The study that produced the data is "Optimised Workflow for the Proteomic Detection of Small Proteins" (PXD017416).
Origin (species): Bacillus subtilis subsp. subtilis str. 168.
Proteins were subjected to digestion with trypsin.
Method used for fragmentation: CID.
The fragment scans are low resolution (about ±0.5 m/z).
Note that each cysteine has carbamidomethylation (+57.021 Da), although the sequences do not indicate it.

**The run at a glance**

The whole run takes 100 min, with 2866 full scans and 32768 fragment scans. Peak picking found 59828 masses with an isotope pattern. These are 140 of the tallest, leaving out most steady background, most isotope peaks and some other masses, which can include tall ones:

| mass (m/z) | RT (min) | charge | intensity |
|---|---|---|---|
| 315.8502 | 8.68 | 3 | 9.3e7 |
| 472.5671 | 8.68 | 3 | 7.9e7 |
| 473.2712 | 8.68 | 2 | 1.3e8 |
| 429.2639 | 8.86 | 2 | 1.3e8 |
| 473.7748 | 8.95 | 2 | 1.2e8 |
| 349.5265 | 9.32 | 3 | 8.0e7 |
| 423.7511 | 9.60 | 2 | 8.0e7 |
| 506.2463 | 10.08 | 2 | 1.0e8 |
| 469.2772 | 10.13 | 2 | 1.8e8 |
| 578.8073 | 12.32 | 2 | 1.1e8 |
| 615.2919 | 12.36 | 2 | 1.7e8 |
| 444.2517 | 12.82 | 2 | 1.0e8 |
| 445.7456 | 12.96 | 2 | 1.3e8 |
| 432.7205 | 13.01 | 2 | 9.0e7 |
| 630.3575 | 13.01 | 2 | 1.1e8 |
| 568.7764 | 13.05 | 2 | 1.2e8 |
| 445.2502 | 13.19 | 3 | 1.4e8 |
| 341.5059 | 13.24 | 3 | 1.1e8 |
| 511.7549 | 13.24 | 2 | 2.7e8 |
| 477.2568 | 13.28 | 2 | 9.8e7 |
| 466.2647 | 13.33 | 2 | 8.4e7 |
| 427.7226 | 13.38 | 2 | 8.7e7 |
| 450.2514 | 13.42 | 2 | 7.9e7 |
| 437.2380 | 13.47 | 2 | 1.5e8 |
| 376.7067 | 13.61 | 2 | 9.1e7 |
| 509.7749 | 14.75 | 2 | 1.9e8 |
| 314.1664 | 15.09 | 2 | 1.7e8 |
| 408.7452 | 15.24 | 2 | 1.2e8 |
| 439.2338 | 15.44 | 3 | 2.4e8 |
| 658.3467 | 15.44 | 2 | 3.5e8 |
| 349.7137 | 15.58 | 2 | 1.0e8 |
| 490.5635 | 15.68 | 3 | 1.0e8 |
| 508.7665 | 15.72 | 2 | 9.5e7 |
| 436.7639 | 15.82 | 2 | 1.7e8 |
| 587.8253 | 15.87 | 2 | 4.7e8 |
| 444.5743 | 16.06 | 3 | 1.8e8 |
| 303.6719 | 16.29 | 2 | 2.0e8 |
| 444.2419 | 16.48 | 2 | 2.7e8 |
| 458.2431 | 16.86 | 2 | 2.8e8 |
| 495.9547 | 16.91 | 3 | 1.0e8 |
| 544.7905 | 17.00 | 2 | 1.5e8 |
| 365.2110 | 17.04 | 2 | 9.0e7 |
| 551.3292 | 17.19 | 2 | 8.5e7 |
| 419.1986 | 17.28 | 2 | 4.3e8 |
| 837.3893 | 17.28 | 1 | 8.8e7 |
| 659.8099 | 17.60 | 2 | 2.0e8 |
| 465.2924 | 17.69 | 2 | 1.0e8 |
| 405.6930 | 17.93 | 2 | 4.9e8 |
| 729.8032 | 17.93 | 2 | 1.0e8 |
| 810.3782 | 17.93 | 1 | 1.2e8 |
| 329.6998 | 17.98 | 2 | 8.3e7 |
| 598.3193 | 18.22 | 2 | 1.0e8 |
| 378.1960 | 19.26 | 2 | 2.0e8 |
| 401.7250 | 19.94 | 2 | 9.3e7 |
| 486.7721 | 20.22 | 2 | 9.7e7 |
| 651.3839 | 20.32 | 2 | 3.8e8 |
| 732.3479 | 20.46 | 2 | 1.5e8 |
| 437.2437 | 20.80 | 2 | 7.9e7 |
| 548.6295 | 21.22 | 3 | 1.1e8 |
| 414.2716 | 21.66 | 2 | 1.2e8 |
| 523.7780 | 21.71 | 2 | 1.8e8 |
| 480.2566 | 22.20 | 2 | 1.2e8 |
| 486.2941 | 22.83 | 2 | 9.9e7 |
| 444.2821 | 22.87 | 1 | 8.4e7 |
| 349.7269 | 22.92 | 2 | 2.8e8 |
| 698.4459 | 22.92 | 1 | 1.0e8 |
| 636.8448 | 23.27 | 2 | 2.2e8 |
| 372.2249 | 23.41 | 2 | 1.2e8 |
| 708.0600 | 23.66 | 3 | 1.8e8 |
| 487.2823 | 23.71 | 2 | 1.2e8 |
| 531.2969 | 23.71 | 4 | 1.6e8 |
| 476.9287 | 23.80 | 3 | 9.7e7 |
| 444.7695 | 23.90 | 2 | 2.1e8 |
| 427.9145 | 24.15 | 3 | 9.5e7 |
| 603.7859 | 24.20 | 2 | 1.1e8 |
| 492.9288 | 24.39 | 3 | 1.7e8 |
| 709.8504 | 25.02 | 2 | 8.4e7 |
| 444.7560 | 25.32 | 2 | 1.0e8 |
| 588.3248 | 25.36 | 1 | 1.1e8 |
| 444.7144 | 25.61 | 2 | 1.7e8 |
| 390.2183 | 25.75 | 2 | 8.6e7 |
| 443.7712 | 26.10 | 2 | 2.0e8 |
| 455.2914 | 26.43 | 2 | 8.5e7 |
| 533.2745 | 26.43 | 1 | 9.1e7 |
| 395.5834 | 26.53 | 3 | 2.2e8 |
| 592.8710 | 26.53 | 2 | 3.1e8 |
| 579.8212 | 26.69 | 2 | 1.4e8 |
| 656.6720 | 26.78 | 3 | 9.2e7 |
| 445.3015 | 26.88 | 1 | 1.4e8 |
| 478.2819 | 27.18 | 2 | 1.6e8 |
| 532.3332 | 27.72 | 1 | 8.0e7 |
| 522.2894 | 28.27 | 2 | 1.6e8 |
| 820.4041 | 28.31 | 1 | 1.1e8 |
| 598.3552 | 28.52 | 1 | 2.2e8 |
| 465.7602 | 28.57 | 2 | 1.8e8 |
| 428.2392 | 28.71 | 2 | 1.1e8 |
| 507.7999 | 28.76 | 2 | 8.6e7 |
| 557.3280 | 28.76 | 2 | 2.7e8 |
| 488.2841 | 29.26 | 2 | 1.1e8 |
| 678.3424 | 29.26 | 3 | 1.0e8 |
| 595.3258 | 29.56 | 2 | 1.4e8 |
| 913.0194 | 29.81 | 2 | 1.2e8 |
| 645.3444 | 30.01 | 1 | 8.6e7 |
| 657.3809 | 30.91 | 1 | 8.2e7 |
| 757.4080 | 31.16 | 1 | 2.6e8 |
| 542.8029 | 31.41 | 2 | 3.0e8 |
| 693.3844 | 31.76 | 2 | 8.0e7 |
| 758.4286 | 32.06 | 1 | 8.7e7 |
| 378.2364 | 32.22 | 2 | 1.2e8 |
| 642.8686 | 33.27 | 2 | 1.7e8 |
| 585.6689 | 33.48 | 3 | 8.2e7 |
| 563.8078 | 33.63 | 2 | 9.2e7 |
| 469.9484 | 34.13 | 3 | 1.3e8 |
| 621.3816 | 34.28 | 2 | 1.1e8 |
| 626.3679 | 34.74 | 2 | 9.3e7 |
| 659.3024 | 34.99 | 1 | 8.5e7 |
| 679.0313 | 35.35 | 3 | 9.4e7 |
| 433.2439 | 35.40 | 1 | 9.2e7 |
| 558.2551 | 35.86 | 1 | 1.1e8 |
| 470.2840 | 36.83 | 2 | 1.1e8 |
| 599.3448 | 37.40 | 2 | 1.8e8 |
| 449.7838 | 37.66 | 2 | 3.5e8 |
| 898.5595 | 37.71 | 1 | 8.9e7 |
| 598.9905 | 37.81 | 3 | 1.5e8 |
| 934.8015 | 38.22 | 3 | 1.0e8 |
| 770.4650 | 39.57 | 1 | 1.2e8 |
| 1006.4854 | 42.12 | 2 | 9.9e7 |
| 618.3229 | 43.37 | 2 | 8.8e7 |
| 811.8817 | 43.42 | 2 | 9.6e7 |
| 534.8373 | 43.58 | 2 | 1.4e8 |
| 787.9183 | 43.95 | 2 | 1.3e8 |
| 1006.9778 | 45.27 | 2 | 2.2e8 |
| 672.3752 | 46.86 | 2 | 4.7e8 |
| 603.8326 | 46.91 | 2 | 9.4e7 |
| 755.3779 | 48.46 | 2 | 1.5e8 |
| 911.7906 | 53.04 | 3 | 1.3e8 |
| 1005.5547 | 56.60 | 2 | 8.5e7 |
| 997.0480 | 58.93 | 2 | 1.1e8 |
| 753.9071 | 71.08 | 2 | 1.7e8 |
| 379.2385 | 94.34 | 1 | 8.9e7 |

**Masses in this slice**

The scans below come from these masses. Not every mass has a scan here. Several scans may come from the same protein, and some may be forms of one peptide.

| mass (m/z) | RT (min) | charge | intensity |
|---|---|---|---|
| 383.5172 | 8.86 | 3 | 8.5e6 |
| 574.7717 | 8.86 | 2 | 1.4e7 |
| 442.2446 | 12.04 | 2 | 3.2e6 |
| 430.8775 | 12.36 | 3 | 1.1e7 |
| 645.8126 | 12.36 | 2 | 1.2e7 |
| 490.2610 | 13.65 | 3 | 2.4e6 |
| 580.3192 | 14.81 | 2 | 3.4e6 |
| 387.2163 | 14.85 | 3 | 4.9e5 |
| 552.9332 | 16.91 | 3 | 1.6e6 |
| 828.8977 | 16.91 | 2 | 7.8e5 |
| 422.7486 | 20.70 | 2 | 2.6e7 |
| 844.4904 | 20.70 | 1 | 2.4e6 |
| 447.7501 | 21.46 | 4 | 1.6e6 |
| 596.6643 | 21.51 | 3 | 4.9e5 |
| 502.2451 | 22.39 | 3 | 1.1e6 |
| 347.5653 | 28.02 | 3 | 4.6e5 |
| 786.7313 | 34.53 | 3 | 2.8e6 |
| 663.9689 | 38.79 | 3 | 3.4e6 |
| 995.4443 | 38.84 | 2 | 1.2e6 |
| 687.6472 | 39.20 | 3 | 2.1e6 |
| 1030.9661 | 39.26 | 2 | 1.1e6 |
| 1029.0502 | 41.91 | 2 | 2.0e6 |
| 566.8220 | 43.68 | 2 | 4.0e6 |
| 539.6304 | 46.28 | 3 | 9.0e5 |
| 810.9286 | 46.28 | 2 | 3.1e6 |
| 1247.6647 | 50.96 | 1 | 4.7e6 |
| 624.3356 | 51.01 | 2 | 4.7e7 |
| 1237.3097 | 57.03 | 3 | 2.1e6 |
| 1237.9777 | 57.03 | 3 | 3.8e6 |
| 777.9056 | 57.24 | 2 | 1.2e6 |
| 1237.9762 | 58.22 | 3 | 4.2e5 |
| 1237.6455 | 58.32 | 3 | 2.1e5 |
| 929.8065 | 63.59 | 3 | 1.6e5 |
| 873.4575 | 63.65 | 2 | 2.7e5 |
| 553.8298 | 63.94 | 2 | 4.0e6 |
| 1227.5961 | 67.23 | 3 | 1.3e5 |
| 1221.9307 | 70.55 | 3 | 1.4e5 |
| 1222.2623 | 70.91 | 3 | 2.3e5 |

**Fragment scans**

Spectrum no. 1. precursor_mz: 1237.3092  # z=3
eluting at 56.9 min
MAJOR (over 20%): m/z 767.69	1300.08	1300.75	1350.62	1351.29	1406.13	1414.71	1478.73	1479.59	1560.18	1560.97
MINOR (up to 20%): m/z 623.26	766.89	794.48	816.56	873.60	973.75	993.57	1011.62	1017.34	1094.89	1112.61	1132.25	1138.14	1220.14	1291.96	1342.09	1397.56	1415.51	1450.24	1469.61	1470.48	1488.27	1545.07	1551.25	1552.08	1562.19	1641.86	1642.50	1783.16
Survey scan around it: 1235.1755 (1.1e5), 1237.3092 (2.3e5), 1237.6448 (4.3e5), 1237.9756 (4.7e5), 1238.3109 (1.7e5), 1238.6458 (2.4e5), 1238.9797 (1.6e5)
Putative peptide: VTVEYYGAQTPLNQLSSINVPEARMLVITPYDK
ID confidence: probable, 90%
Protein: Ribosome-recycling factor (frr, P81101)
Fragment assignments: 623.26 [y5], 766.89 [y13++], 794.48 [b7-H2O], 816.56 [y14++], 873.60 [y15++], 973.75 [y17++], 993.57 [b9-H2O], 1011.62 [b9], 1017.34 [y18++], 1094.89 [y29+++], 1112.61 [b10], 1300.08 [y23++], 1350.62 [y24++], 1414.71 [y25++], 1450.24 [y26++], 1478.73 [y27++ or b27-H2O++], 1551.25 [y28-NH3++ or y28-H2O++], 1560.18 [y28++]

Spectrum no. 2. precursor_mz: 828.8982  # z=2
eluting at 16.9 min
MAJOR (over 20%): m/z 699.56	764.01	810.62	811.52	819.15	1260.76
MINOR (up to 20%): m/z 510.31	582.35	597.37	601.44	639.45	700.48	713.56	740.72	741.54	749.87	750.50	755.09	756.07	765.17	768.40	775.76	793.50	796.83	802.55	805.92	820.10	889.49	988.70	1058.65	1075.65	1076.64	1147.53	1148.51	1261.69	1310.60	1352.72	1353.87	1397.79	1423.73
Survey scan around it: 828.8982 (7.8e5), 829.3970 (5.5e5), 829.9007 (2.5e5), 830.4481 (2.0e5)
Putative peptide: ASTHGQSVSYEYISK
ID confidence: confident, 99%
Protein: Petrobactin-binding protein YclQ (yclQ, P94421)
Fragment assignments: 510.31 [y4], 582.35 [b6], 639.45 [y5], 699.56 [y12++], 749.87 [y13++], 768.40 [b8], 793.50 [y14++], 802.55 [y6], 889.49 [y7], 988.70 [y8], 1058.65 [y9-NH3], 1075.65 [y9], 1076.64 [y9 M+1], 1147.53 [b11], 1148.51 [b11 M+1], 1260.76 [y11], 1261.69 [y11 M+1], 1310.60 [b12], 1397.79 [y12], 1423.73 [b13]

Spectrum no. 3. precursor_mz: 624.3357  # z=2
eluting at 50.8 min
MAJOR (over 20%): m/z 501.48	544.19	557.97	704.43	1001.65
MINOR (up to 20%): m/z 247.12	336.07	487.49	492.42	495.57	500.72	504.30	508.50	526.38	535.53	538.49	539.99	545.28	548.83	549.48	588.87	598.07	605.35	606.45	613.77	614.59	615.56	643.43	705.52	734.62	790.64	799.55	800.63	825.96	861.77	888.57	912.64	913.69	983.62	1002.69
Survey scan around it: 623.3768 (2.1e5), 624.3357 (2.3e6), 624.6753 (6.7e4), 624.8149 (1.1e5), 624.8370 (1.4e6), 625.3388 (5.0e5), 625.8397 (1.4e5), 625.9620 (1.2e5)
Putative peptide: DGYIRVPSILD
ID confidence: confident, 99%
Protein: Glutamyl-tRNA(Gln) amidotransferase subunit C (gatC, O06492)
Fragment assignments: 247.12 [y2], 336.07 [b3], 492.42 [b9-H2O++], 501.48 [b9++], 526.38 [y5-H2O], 538.49 [y9++], 544.19 [y5], 545.28 [y5 M+1], 548.83 [b10-H2O++], 557.97 [b10++ or y10-H2O++], 605.35 [b5], 606.45 [b5 M+1], 615.56 [precursor-H2O++], 643.43 [y6], 704.43 [b6], 705.52 [b6 M+1], 799.55 [y7], 800.63 [y7 M+1], 888.57 [b8], 912.64 [y8], 913.69 [y8 M+1], 983.62 [b9-H2O], 1001.65 [b9], 1002.69 [b9 M+1]

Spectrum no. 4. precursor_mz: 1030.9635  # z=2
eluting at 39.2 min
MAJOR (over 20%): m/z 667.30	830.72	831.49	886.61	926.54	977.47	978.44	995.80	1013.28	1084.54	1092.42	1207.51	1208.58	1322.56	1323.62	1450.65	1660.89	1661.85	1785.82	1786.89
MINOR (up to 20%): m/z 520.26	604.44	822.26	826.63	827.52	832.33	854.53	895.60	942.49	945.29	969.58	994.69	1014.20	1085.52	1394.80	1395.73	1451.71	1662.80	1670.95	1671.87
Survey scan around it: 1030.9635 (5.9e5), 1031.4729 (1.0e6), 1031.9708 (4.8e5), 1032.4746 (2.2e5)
Putative peptide: ATVEPLKDDDFYFEDEK
ID confidence: probable, 90%
Protein: Ribonucleoside-diphosphate reductase subunit beta (nrdF, P50621)
Fragment assignments: 520.26 [y4], 604.44 [y9++], 667.30 [y5], 830.72 [y13++], 854.53 [b8], 886.61 [y14-H2O++], 895.60 [y14++], 945.29 [y15++], 969.58 [b9], 977.47 [y7], 978.44 [y7 M+1], 995.80 [y16++], 1084.54 [b10], 1085.52 [b10 M+1], 1092.42 [y8], 1207.51 [y9], 1322.56 [y10], 1323.62 [y10 M+1], 1394.80 [b12], 1395.73 [b12 M+1], 1450.65 [y11], 1451.71 [y11 M+1], 1660.89 [y13], 1661.85 [y13 M+1], 1670.95 [b14], 1671.87 [b14 M+1], 1785.82 [b15], 1786.89 [b15 M+1]

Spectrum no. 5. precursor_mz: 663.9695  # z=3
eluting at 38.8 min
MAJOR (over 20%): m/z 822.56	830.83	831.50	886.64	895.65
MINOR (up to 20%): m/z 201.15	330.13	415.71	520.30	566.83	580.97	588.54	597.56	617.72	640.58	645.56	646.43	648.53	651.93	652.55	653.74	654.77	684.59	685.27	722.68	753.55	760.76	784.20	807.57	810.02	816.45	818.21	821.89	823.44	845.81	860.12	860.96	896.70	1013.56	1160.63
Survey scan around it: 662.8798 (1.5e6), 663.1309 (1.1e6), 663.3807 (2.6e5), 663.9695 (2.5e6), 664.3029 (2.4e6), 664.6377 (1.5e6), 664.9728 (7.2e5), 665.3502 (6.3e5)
Against scan 4, the neutral mass is about 71.03 Da lighter. Recurring here: that scan's y4, y13++ and y14++. Moved by the same mass: scan 4's b10 to 1013.56 (b9 here).
Putative peptide: TVEPLKDDDFYFEDEK
ID confidence: possible, 60%
Protein: Ribonucleoside-diphosphate reductase subunit beta (nrdF, P50621), if the peptide is right
Fragment assignments: 201.15 [b2], 330.13 [b3], 415.71 [y6++], 520.30 [y4], 580.97 [b10++], 830.83 [y13++], 886.64 [y14-H2O++], 895.65 [y14++], 1013.56 [b9], 1160.63 [b10]

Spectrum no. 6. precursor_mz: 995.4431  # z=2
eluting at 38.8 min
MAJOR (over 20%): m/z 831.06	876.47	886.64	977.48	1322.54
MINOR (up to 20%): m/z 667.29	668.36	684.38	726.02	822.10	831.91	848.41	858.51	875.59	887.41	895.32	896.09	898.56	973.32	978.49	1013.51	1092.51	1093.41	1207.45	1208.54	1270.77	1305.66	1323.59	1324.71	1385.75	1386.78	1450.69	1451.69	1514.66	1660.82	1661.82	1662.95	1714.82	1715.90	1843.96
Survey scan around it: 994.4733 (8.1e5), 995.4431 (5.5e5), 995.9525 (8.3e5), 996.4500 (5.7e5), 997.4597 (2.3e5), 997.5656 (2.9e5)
Compared with scan 4, this peptide measures about 71.04 Da lighter. Recurring here: scan 4's y5, y7, y8, y9, y10, y11, y13 and y13++. Shifted by that mass: scan 4's b9 to 898.56 (b8 here), b10 to 1013.51 (b9 here), b15 to 1714.82 (b14 here).
Putative peptide: TVEPLKDDDFYFEDEK
ID confidence: probable, 90%
Protein: Ribonucleoside-diphosphate reductase subunit beta (nrdF, P50621)
Fragment assignments: 667.29 [y5], 726.02 [y11++], 822.10 [y13-H2O++], 831.06 [y13++], 886.64 [y14-H2O++], 898.56 [b8], 977.48 [y7], 978.49 [y7 M+1], 1013.51 [b9], 1092.51 [y8], 1093.41 [y8 M+1], 1207.45 [y9], 1208.54 [y9 M+1], 1305.66 [b11-H2O], 1322.54 [y10], 1450.69 [y11], 1451.69 [y11 M+1], 1660.82 [y13], 1661.82 [y13 M+1], 1714.82 [b14], 1715.90 [b14 M+1], 1843.96 [b15]

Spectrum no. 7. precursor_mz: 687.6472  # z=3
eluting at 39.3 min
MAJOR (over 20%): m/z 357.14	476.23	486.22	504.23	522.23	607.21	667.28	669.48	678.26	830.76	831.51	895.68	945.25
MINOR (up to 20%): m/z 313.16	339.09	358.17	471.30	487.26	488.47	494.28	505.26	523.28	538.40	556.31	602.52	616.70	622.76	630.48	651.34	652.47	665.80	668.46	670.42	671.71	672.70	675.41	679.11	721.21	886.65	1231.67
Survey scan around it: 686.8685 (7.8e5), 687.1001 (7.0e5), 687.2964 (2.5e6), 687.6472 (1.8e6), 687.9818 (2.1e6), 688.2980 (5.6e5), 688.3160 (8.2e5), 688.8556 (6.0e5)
The same neutral mass as scan 4, in a different charge state and at about the same time. Shared peaks include scan 4's y5, y13++, y14++ and y15++.
Putative peptide: ATVEPLKDDDFYFEDEK
ID confidence: probable, 90%
Protein: Ribonucleoside-diphosphate reductase subunit beta (nrdF, P50621)
Fragment assignments: 476.23 [b9-H2O++], 522.23 [y12+++], 607.21 [b11-H2O++], 616.70 [b11++], 630.48 [y15+++], 667.28 [y5], 668.46 [y5 M+1], 830.76 [y13++], 895.68 [y14++], 945.25 [y15++], 1231.67 [b11]

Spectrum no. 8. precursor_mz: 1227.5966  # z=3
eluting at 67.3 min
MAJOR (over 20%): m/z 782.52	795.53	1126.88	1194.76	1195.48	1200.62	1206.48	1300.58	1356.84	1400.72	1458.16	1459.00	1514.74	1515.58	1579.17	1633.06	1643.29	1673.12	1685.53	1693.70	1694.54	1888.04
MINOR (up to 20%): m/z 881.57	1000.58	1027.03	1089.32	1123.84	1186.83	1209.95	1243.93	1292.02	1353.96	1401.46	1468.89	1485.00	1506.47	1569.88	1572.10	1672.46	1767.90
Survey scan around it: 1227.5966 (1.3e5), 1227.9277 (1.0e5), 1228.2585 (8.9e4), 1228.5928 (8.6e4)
Putative peptide: M[Oxidation]FTEQLDSIISFAEELNEVN[Deamidated]TDNVEPTTHVLK
ID confidence: possible, 45%
Could also be: M[Oxidation]FTEQLDSIISFAEELNEVNTDN[Deamidated]VEPTTHVLK - unlikely, 35%; M[Oxidation]FTEQLDSIISFAEELN[Deamidated]EVNTDNVEPTTHVLK - unlikely, 15%
Protein: Glutamyl-tRNA(Gln) amidotransferase subunit C (gatC, O06492)
Fragment assignments for the leading candidate: 795.53 [y7], 881.57 [b7], 1027.03 [y18++], 1126.88 [y20++], 1194.76 [b10], 1200.62 [y21++], 1243.93 [y22++], 1300.58 [y23++], 1353.96 [y12], 1400.72 [y25++], 1458.16 [y26++], 1468.89 [y13], 1514.74 [y27++], 1569.88 [y28-H2O++], 1579.17 [y28++], 1643.29 [y29++], 1693.70 [y30++]

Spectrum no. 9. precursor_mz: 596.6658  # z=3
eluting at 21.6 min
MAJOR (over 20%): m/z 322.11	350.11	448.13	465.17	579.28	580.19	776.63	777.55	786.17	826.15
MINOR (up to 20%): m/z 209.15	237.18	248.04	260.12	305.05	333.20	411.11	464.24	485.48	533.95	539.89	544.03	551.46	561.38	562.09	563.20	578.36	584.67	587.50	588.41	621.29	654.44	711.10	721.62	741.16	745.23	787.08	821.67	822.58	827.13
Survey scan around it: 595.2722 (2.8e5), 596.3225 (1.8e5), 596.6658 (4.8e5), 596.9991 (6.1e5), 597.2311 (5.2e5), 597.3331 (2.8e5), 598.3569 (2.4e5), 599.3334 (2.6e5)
Putative peptide: HVAHLARLAITEEEAK
ID confidence: confident, 98%
Protein: Glutamyl-tRNA(Gln) amidotransferase subunit C (gatC, O06492)
Fragment assignments: 209.15 [a2], 237.18 [b2], 411.11 [y11+++], 485.48 [b9++], 580.19 [y10++], 721.62 [b13++], 741.16 [y13++], 776.63 [y14++], 786.17 [b14++], 821.67 [b15++], 826.15 [y15++]

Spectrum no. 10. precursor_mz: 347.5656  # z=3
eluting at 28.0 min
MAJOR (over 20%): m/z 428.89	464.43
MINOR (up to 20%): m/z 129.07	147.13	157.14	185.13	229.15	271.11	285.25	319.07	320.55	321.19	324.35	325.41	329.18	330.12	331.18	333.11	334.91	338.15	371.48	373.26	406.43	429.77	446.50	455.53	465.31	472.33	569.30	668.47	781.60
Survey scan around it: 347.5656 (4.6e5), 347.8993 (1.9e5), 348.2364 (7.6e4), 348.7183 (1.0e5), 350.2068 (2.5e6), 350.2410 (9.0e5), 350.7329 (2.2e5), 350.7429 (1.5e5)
Putative peptide: LADRIVILK
ID confidence: confident, 99%
Protein: Glycine betaine/carnitine/choline transport ATP-binding protein OpuCA (opuCA, O34992) (or a close relative)
Fragment assignments: 157.14 [a2], 185.13 [b2], 334.91 [b6++], 371.48 [y6++], 373.26 [y3], 428.89 [y7++], 464.43 [y8++], 472.33 [y4], 668.47 [b6]

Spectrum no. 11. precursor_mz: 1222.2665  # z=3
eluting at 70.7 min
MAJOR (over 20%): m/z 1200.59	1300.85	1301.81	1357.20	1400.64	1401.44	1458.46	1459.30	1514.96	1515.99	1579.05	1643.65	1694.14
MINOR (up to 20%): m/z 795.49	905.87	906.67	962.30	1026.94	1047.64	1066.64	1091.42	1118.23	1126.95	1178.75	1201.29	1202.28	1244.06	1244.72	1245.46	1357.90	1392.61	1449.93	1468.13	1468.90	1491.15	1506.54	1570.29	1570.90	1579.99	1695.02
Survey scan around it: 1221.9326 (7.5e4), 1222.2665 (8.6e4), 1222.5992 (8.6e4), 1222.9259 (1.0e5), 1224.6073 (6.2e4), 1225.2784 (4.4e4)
Putative peptide: MFTEQLDSIISFAEELNEVNTDN[Deamidated]VEPTTHVLK
ID confidence: unlikely, 35%
Could also be: MFTEQLDSIISFAEELNEVN[Deamidated]TDNVEPTTHVLK - unlikely, 30%; MFTEQLDSIISFAEELN[Deamidated]EVNTDNVEPTTHVLK - unlikely, 25%
Protein: Glutamyl-tRNA(Gln) amidotransferase subunit C (gatC, O06492)
Fragment assignments for the leading candidate: 795.49 [y7], 905.87 [y16++], 962.30 [y17++], 1026.94 [y18++], 1091.42 [y19++], 1118.23 [y20-H2O++], 1126.95 [y20++], 1178.75 [b10 or y31+++], 1200.59 [y21++], 1244.06 [y22++], 1300.85 [y23++], 1357.20 [y24++], 1400.64 [y25++], 1458.46 [y26++], 1468.90 [y13], 1514.96 [y27++], 1579.05 [y28++], 1643.65 [y29++], 1694.14 [y30++]

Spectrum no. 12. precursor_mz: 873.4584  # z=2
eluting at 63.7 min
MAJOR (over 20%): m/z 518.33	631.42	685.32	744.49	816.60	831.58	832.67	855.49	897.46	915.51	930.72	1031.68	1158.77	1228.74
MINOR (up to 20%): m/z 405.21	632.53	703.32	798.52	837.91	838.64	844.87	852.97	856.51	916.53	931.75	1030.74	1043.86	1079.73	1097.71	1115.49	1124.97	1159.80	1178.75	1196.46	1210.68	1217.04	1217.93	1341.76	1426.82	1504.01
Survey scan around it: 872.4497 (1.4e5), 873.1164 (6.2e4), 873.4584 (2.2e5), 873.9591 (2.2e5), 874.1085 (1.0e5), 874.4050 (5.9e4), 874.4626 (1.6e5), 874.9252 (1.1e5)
Putative peptide: EITDEDLVSLILEEK
ID confidence: confident, 99%
Protein: 2-isopropylmalate synthase (leuA, P94565)
Fragment assignments: 405.21 [y3], 518.33 [y4], 631.42 [y5], 632.53 [y5 M+1], 685.32 [b6-H2O], 703.32 [b6], 744.49 [y6], 798.52 [b7-H2O], 816.60 [b7], 831.58 [y7], 832.67 [y7 M+1], 897.46 [b8-H2O], 915.51 [b8], 916.53 [b8 M+1], 930.72 [y8], 931.75 [y8 M+1], 1043.86 [y9], 1097.71 [b10-H2O], 1115.49 [b10], 1158.77 [y10], 1159.80 [y10 M+1], 1210.68 [b11-H2O], 1228.74 [b11], 1341.76 [b12], 1504.01 [y13]

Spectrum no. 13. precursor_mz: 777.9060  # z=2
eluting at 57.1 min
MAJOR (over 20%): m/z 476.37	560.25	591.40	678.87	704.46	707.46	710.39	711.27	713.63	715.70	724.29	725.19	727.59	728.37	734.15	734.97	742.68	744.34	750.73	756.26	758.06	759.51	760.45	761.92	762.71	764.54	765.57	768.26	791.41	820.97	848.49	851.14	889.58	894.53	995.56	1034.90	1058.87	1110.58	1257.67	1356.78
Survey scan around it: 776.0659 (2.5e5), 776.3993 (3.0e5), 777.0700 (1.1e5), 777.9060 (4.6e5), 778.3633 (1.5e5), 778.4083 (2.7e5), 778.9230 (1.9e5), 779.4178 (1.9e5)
Putative peptide: VVVFDFGSLDTLDK
ID confidence: confident, 99%
Protein: Petrobactin-binding protein YclQ (yclQ, P94421)
Fragment assignments: 476.37 [y4], 560.25 [b5], 591.40 [y5], 678.87 [y12++], 704.46 [y6], 707.46 [b6], 764.54 [b7], 791.41 [y7], 848.49 [y8], 995.56 [y9], 1110.58 [y10], 1257.67 [y11], 1356.78 [y12]

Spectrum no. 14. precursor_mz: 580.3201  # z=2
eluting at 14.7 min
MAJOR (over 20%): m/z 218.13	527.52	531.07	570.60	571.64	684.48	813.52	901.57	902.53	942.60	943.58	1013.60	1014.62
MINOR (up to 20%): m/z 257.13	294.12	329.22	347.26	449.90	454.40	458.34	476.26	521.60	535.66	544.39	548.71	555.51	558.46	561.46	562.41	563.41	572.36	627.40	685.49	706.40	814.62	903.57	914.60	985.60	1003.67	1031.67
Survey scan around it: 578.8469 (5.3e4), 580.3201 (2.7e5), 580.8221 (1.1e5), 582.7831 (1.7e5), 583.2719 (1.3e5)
Putative peptide: RLAITEEEAK
ID confidence: confident, 99%
Protein: Glutamyl-tRNA(Gln) amidotransferase subunit C (gatC, O06492)
Fragment assignments: 218.13 [y2], 329.22 [y3-H2O], 347.26 [y3], 454.40 [b4], 458.34 [y4-H2O], 476.26 [y4], 555.51 [b5], 571.64 [precursor-H2O++], 684.48 [b6], 685.49 [b6 M+1], 706.40 [y6], 813.52 [b7], 814.62 [b7 M+1], 914.60 [a8], 942.60 [b8], 943.58 [b8 M+1], 1003.67 [y9], 1013.60 [b9], 1014.62 [b9 M+1]

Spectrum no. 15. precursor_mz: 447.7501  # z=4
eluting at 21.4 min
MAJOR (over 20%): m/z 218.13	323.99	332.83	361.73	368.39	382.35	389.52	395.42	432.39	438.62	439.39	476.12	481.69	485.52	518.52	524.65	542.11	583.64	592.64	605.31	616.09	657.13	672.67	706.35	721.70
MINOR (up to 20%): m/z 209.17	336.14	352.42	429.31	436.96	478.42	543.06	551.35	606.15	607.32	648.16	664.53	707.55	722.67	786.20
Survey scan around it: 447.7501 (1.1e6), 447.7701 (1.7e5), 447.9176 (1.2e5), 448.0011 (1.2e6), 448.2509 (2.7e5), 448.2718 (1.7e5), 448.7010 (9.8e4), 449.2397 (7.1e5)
The same neutral mass as scan 9, at another charge and at about the same time. Shared peaks include scan 9's b9++, b13++ and b14++.
Putative peptide: HVAHLARLAITEEEAK
ID confidence: confident, 99%
Protein: Glutamyl-tRNA(Gln) amidotransferase subunit C (gatC, O06492)
Fragment assignments: 209.17 [a2], 218.13 [y2], 323.99 [b9+++], 361.73 [b10+++], 395.42 [b11+++], 436.96 [y8-H2O++], 438.62 [b12+++], 476.12 [y4], 485.52 [b9++], 524.65 [b14+++], 542.11 [b10++], 551.35 [y15+++], 592.64 [b11++], 605.31 [y5], 606.15 [y5 M+1], 616.09 [y11++], 648.16 [b12-H2O++], 657.13 [b12++], 672.67 [y12++], 706.35 [y6], 707.55 [y6 M+1], 721.70 [b13++], 786.20 [b14++]

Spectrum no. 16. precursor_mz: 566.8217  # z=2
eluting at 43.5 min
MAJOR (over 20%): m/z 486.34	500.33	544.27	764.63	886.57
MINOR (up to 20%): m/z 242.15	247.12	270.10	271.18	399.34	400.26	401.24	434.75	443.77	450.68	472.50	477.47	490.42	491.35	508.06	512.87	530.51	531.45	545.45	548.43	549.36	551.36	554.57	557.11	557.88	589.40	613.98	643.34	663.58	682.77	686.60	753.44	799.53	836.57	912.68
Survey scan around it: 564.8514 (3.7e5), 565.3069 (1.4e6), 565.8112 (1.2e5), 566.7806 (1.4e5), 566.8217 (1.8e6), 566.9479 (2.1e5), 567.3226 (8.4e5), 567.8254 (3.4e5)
Against scan 3, the neutral mass is about 115.03 Da lighter. Recurring here: scan 3's y2, y5, y6, y7 and y8. Shifted by that mass, divided by the ion's charge: that scan's b5 to 490.42 (b4 here), b6 to 589.40 (b5 here), b9 to 886.57 (b8 here), b9++ to 443.77 (b8++ here).
Putative peptide: GYIRVPSILD
ID confidence: confident, 99%
Protein: Glutamyl-tRNA(Gln) amidotransferase subunit C (gatC, O06492)
Fragment assignments: 247.12 [y2], 443.77 [b8++], 490.42 [b4], 500.33 [b9++], 544.27 [y5], 545.45 [y5 M+1], 589.40 [b5], 643.34 [y6], 686.60 [b6], 799.53 [y7], 886.57 [b8], 912.68 [y8]

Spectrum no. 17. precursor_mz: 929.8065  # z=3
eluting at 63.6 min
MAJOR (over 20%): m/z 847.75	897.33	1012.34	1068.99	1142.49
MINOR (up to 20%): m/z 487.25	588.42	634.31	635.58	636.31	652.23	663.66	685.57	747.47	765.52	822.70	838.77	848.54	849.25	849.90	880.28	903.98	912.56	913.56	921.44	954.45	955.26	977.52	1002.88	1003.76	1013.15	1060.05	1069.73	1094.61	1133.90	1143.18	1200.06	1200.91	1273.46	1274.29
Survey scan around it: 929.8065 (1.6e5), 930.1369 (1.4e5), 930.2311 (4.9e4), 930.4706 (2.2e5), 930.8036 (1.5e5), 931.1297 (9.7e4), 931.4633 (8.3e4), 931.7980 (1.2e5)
Putative peptide: EIFDFIDDVPNLVRPANFPEGTPGK
ID confidence: confident, 99%
Protein: 2',3'-cyclic-nucleotide 2'-phosphodiesterase (ymdB, O31775)
Fragment assignments: 487.25 [b4-H2O], 588.42 [y6], 634.31 [b5-H2O], 636.31 [y12++], 652.23 [b5], 685.57 [y7 or y13++], 747.47 [b6-H2O], 765.52 [b6], 838.77 [y16-H2O++], 847.75 [y16++], 849.25 [y23+++], 880.28 [b7], 897.33 [y17++], 912.56 [b16-H2O++], 921.44 [b16++], 954.45 [y18++], 977.52 [b8-H2O], 1012.34 [y19++], 1068.99 [y20++], 1094.61 [b9], 1142.49 [y21++], 1200.06 [y22++], 1273.46 [y23++]

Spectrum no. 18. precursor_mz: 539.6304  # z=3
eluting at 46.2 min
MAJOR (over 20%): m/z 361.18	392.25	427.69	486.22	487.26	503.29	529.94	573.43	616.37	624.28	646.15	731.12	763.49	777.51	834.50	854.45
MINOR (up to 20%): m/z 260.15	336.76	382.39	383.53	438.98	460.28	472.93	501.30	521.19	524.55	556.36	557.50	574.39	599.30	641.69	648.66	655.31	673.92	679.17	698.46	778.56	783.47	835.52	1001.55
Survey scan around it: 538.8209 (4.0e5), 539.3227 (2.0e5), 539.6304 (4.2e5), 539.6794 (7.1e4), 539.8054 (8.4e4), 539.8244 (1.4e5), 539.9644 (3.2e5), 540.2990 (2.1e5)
Putative peptide: NSLATEIQSGLDKLK
ID confidence: unlikely, 35%
Protein: Tail sheath protein (J5227_08095, A0A8I1WD77), if the peptide is right
Fragment assignments: 260.15 [y2], 472.93 [b9++ or y13+++], 501.30 [y9++ or b10++], 503.29 [y4], 599.30 [b6-NH3 or y5-NH3], 1001.55 [y9 or b10]

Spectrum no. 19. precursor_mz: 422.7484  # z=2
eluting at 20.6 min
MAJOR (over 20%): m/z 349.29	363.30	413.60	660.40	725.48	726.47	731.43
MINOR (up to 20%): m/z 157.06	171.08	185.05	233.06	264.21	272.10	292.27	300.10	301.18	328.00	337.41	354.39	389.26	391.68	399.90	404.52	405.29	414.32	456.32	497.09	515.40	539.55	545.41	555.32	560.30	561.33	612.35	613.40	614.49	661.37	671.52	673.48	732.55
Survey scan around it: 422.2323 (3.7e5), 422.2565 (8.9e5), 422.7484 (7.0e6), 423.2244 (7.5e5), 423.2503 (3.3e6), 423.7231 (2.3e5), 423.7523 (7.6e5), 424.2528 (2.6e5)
Putative peptide: IADRVGIT
ID confidence: confident, 99%
Protein: Global transcriptional regulator CodY (codY, P39779)
Fragment assignments: 157.06 [a2], 185.05 [b2], 233.06 [y2], 300.10 [b3], 363.30 [b7++], 389.26 [y4], 413.60 [precursor-H2O++], 456.32 [b4], 545.41 [y5], 555.32 [b5], 612.35 [b6], 613.40 [b6 M+1], 660.40 [y6], 661.37 [y6 M+1], 725.48 [b7], 726.47 [b7 M+1], 731.43 [y7], 732.55 [y7 M+1]

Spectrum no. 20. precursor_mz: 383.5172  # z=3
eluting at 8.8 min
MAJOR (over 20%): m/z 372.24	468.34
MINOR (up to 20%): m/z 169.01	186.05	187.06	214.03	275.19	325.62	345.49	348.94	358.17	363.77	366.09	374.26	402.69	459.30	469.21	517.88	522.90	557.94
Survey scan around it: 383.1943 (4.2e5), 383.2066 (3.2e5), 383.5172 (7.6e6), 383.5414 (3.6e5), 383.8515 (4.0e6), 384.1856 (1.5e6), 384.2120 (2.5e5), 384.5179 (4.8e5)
Putative peptide: NVMREDEAGK
ID confidence: probable, 90%
Protein: Glutamyl-tRNA(Gln) amidotransferase subunit C (gatC, O06492)
Fragment assignments: 186.05 [a2 or y2-H2O], 214.03 [b2], 402.69 [y7++], 459.30 [y8-H2O++], 468.34 [y8++], 517.88 [y9++]

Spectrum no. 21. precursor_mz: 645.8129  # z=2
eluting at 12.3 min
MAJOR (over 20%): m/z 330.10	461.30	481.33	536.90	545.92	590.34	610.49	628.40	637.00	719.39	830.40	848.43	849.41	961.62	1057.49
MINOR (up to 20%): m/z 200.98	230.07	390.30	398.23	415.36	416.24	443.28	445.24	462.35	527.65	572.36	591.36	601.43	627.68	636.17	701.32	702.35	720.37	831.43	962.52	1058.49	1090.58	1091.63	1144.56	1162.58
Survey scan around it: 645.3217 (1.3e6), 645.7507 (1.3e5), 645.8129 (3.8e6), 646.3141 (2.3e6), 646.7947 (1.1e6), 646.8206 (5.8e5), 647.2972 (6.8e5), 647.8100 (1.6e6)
Putative peptide: AEEIEEEARSK
ID confidence: confident, 99%
Protein: Global transcriptional regulator CodY (codY, P39779)
Fragment assignments: 200.98 [b2], 330.10 [b3], 390.30 [y3], 443.28 [b4 or y4-H2O], 461.30 [y4], 462.35 [y4 M+1], 481.33 [y8++], 536.90 [y9-H2O++], 545.92 [y9++], 572.36 [b5 or y5-H2O], 590.34 [y5], 591.36 [y5 M+1], 601.43 [y10-H2O++], 610.49 [y10++], 637.00 [precursor-H2O++], 701.32 [b6], 719.39 [y6], 720.37 [y6 M+1], 830.40 [b7], 848.43 [y7], 849.41 [y7 M+1], 961.62 [y8], 962.52 [y8 M+1], 1057.49 [b9], 1058.49 [b9 M+1], 1090.58 [y9], 1091.63 [y9 M+1], 1144.56 [b10]

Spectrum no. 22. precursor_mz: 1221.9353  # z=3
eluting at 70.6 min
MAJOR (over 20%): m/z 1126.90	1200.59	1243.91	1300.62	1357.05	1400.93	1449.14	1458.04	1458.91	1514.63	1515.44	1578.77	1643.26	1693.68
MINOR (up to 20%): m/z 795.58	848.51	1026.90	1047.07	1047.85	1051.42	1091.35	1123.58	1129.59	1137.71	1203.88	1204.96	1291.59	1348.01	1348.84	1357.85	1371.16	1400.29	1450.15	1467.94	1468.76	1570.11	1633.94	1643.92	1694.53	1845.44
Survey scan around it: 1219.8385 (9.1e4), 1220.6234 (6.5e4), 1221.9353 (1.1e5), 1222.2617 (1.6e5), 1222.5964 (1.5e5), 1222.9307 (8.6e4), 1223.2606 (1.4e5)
Putative peptide: MFTEQLDSIISFAEELNEVNTDNVEPTTHVLK
ID confidence: confident, 99%
Protein: Glutamyl-tRNA(Gln) amidotransferase subunit C (gatC, O06492)
Fragment assignments: 795.58 [y7], 848.51 [y15++ or b7-NH3], 1026.90 [y18++], 1091.35 [y19++], 1126.90 [y20++], 1129.59 [y30+++], 1137.71 [y10], 1243.91 [y22++], 1291.59 [y23-NH3++ or y23-H2O++], 1300.62 [y23++], 1357.05 [y24++], 1400.29 [y25++], 1458.04 [y26++], 1467.94 [y13], 1514.63 [y27++], 1578.77 [y28++], 1633.94 [y29-H2O++], 1643.26 [y29++], 1693.68 [y30++]

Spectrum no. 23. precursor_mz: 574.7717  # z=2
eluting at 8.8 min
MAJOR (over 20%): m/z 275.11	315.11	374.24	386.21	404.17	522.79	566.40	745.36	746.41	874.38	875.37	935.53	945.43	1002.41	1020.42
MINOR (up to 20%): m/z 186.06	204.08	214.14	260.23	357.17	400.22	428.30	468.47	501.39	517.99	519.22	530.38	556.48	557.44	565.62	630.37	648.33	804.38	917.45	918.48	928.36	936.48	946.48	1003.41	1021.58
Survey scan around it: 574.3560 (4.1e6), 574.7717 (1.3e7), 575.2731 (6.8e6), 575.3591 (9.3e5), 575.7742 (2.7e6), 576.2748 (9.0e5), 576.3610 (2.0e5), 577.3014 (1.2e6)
Same neutral mass as scan 20, at another charge and at about the same time. The peaks in common include that scan's b2, y8++ and y9++.
Putative peptide: NVMREDEAGK
ID confidence: confident, 99%
Protein: Glutamyl-tRNA(Gln) amidotransferase subunit C (gatC, O06492)
Fragment assignments: 186.06 [a2 or y2-H2O], 204.08 [y2], 214.14 [b2], 260.23 [y5++], 275.11 [y3], 386.21 [y4-H2O], 404.17 [y4], 468.47 [y8++], 501.39 [b4], 517.99 [y9++], 519.22 [y5], 565.62 [precursor-H2O++], 630.37 [b5], 648.33 [y6], 745.36 [b6], 746.41 [b6 M+1], 804.38 [y7], 874.38 [b7], 875.37 [b7 M+1], 917.45 [y8-H2O or a8], 928.36 [b8-NH3], 935.53 [y8], 936.48 [y8 M+1], 945.43 [b8], 946.48 [b8 M+1], 1002.41 [b9], 1003.41 [b9 M+1]

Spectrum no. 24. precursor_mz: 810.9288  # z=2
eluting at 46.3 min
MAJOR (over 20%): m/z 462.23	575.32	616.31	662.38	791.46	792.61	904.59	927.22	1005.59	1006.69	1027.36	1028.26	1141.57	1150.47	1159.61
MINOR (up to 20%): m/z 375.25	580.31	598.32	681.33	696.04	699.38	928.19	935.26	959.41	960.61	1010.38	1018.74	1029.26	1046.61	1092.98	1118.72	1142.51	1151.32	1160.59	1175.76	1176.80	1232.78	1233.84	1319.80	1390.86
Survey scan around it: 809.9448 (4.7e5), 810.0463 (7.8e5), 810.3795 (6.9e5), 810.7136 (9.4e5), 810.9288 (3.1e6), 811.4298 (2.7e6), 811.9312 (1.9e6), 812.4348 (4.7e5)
Putative peptide: TEASGGITLESLPAFK
ID confidence: confident, 99%
Protein: Probable nicotinate-nucleotide pyrophosphorylase [carboxylating] (nadC, P39666)
Fragment assignments: 462.23 [y4], 575.32 [y5], 598.32 [b7-H2O], 616.31 [b7], 662.38 [y6], 696.04 [y14++], 699.38 [b8-H2O], 791.46 [y7], 792.61 [y7 M+1], 904.59 [y8], 959.41 [b10], 1005.59 [y9], 1006.69 [y9 M+1], 1046.61 [b11], 1118.72 [y10], 1141.57 [b12-H2O], 1142.51 [b12-H2O M+1], 1159.61 [b12], 1160.59 [b12 M+1], 1175.76 [y11], 1176.80 [y11 M+1], 1232.78 [y12], 1233.84 [y12 M+1], 1319.80 [y13], 1390.86 [y14]

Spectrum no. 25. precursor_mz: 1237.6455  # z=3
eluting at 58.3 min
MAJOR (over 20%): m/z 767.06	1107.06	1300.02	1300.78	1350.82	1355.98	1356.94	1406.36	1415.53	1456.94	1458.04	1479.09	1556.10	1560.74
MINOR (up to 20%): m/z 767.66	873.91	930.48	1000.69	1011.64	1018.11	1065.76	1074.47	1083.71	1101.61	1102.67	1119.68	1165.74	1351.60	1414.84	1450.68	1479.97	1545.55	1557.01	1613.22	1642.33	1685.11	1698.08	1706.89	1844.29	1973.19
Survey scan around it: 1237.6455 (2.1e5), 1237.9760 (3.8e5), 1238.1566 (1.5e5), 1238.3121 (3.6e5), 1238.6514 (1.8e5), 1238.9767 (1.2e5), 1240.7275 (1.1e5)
Against scan 1, the neutral mass is about 1.01 Da heavier. Shared peaks include scan 1's b9, y13++, y23++, y24++, y25++ and y26++.
Putative peptide: VTVEYYGAQTPLNQLSSIN[Deamidated]VPEARMLVITPYDK
ID confidence: likely, 65%
Could also be: VTVEYYGAQTPLNQ[Deamidated]LSSINVPEARMLVITPYDK - unlikely, 5%; VTVEYYGAQTPLN[Deamidated]QLSSINVPEARMLVITPYDK - unlikely, 5%
Protein: Ribosome-recycling factor (frr, P81101), if the peptide is right
Fragment assignments for the leading candidate: 767.06 [y13++], 873.91 [b16-H2O++ or y15++], 930.48 [y16++ or y8-H2O], 1011.64 [b9], 1074.47 [y19++], 1300.02 [y23++], 1350.82 [y24++], 1414.84 [y25++], 1450.68 [y26++], 1479.09 [y27++], 1560.74 [y28++], 1642.33 [y29++]

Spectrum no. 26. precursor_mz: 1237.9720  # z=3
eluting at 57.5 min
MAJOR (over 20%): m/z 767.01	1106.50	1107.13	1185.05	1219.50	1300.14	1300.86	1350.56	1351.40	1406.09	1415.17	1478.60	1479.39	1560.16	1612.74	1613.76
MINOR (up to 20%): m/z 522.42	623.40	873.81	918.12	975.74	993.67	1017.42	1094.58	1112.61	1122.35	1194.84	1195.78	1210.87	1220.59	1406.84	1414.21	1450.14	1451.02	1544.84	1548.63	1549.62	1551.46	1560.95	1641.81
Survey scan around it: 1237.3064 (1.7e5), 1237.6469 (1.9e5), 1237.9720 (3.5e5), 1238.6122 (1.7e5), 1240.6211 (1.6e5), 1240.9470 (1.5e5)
Putative peptide: VTVEYYGAQTPLNQLSSIN[Deamidated]VPEARMLVITPYDK as its M+1 isotope
ID confidence: probable, 90%
Protein: Ribosome-recycling factor (frr, P81101)
Fragment assignments: 522.42 [y4], 623.40 [y5], 767.01 [y13++], 1017.42 [y18++], 1094.58 [b10-H2O], 1112.61 [b10], 1300.14 [y23++], 1350.56 [y24++], 1415.17 [y25++], 1450.14 [y26++], 1478.60 [y27++], 1544.84 [b28++], 1551.46 [y28-H2O++], 1560.16 [y28++], 1641.81 [y29++]

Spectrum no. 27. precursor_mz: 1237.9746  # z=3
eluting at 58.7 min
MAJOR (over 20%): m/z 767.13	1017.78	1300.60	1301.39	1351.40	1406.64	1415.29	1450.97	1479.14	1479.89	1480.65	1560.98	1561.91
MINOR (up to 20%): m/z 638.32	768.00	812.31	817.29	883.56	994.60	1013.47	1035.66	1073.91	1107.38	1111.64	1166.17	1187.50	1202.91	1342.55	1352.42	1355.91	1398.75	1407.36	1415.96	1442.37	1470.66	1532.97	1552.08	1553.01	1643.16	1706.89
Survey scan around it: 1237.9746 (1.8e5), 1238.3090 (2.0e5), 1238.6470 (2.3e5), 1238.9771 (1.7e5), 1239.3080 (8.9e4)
Putative peptide: VTVEYYGAQTPLNQ[Deamidated]LSSIN[Deamidated]VPEARMLVITPYDK
ID confidence: possible, 40%
Could also be: VTVEYYGAQTPLN[Deamidated]QLSSIN[Deamidated]VPEARMLVITPYDK - unlikely, 35%
Protein: Ribosome-recycling factor (frr, P81101), if the peptide is right
Fragment assignments for the leading candidate: 767.13 [y13++], 812.31 [b7], 883.56 [b16++ or b8], 1017.78 [y18++], 1073.91 [y19++], 1300.60 [y23++], 1351.40 [y24++], 1415.29 [y25++], 1450.97 [y26++], 1479.14 [y27++], 1532.97 [y13], 1560.98 [y28++], 1706.89 [y30++]

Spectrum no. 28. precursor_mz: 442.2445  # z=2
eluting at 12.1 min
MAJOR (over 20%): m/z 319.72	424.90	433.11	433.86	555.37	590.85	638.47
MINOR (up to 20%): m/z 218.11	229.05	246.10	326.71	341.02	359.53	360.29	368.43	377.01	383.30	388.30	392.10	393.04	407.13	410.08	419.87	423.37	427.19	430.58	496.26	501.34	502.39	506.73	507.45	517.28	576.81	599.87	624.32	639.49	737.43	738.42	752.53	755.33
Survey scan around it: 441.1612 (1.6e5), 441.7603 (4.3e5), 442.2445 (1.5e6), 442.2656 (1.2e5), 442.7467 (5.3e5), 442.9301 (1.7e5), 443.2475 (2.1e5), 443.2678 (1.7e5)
Putative peptide: MNHLQLK
ID confidence: confident, 99%
Protein: Probable nicotinate-nucleotide pyrophosphorylase [carboxylating] (nadC, P39666)
Fragment assignments: 218.11 [a2], 229.05 [b2-NH3], 246.10 [b2], 319.72 [y5++], 377.01 [y6++], 383.30 [b3], 388.30 [y3], 433.11 [precursor-H2O++], 496.26 [b4], 501.34 [y4], 502.39 [y4 M+1], 624.32 [b5], 638.47 [y5], 639.49 [y5 M+1], 737.43 [b6], 738.42 [b6 M+1], 752.53 [y6]

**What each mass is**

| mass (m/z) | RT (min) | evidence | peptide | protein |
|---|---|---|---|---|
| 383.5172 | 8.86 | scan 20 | NVMREDEAGK | gatC |
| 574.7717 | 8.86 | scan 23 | NVMREDEAGK | gatC |
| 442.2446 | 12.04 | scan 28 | MNHLQLK | nadC |
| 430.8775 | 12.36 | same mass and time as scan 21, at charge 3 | AEEIEEEARSK | codY |
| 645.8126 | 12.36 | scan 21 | AEEIEEEARSK | codY |
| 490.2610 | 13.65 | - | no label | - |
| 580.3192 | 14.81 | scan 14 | RLAITEEEAK | gatC |
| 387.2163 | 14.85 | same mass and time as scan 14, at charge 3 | RLAITEEEAK | gatC |
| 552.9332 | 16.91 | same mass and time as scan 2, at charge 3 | ASTHGQSVSYEYISK | yclQ |
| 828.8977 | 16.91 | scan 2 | ASTHGQSVSYEYISK | yclQ |
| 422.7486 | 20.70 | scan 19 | IADRVGIT | codY |
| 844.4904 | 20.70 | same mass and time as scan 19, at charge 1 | IADRVGIT | codY |
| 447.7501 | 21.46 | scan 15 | HVAHLARLAITEEEAK | gatC |
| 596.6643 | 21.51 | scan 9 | HVAHLARLAITEEEAK | gatC |
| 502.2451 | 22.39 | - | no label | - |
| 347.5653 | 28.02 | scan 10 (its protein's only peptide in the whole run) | LADRIVILK | opuCA (or a close relative) (rests on one peptide) |
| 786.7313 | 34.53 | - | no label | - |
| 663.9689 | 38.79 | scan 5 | TVEPLKDDDFYFEDEK (uncertain) | nrdF, if the peptide is right |
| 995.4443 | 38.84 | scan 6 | TVEPLKDDDFYFEDEK | nrdF |
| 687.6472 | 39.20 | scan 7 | ATVEPLKDDDFYFEDEK | nrdF |
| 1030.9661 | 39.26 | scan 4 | ATVEPLKDDDFYFEDEK | nrdF |
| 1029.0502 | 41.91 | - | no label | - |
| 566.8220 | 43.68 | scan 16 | GYIRVPSILD | gatC |
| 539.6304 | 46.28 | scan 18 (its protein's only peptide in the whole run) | NSLATEIQSGLDKLK (only a guess) | Tail sheath protein (A0A8I1WD77), if the peptide is right (rests on one peptide) |
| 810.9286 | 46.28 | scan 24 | TEASGGITLESLPAFK | nadC |
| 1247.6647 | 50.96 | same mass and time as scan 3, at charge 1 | DGYIRVPSILD | gatC |
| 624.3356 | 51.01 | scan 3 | DGYIRVPSILD | gatC |
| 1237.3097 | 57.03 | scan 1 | VTVEYYGAQTPLNQLSSINVPEARMLVITPYDK | frr |
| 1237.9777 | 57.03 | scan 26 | VTVEYYGAQTPLNQLSSIN[Deamidated]VPEARMLVITPYDK as its M+1 isotope | frr |
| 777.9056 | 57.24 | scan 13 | VVVFDFGSLDTLDK | yclQ |
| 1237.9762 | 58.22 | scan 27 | VTVEYYGAQTPLNQ[Deamidated]LSSIN[Deamidated]VPEARMLVITPYDK (only a guess) | frr, if the peptide is right |
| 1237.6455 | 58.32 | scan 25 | VTVEYYGAQTPLNQLSSIN[Deamidated]VPEARMLVITPYDK (uncertain) | frr, if the peptide is right |
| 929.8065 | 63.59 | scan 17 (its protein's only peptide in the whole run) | EIFDFIDDVPNLVRPANFPEGTPGK | ymdB (rests on one peptide) |
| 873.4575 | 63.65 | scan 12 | EITDEDLVSLILEEK | leuA |
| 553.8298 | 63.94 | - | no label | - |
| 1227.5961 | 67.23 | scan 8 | M[Oxidation]FTEQLDSIISFAEELNEVN[Deamidated]TDNVEPTTHVLK (site uncertain) | gatC |
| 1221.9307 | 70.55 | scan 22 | MFTEQLDSIISFAEELNEVNTDNVEPTTHVLK | gatC |
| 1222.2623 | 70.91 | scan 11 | MFTEQLDSIISFAEELNEVNTDN[Deamidated]VEPTTHVLK (site uncertain) | gatC |

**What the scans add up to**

- Scans 2 and 13: 2 peptides of Petrobactin-binding protein YclQ (yclQ, P94421). These scans cover residues 57-70 and 231-245 of its 317 residues.
- Scans 3, 8, 9, 11, 14, 15, 16, 20, 22 and 23: 6 peptides of Glutamyl-tRNA(Gln) amidotransferase subunit C (gatC, O06492). These scans cover residues 11-58, 61-70 and 86-96 of its 96 residues.
- Scans 4, 6 and 7: 2 peptides of Ribonucleoside-diphosphate reductase subunit beta (nrdF, P50621). These scans cover residues 310-326 of its 329 residues. Scan 5 may belong here too.
- Scans 19 and 21: 2 peptides of Global transcriptional regulator CodY (codY, P39779). These scans cover residues 159-169 and 206-213 of its 259 residues.
- Scans 24 and 28: 2 peptides of Probable nicotinate-nucleotide pyrophosphorylase [carboxylating] (nadC, P39666). These scans cover residues 1-7 and 234-249 of its 289 residues.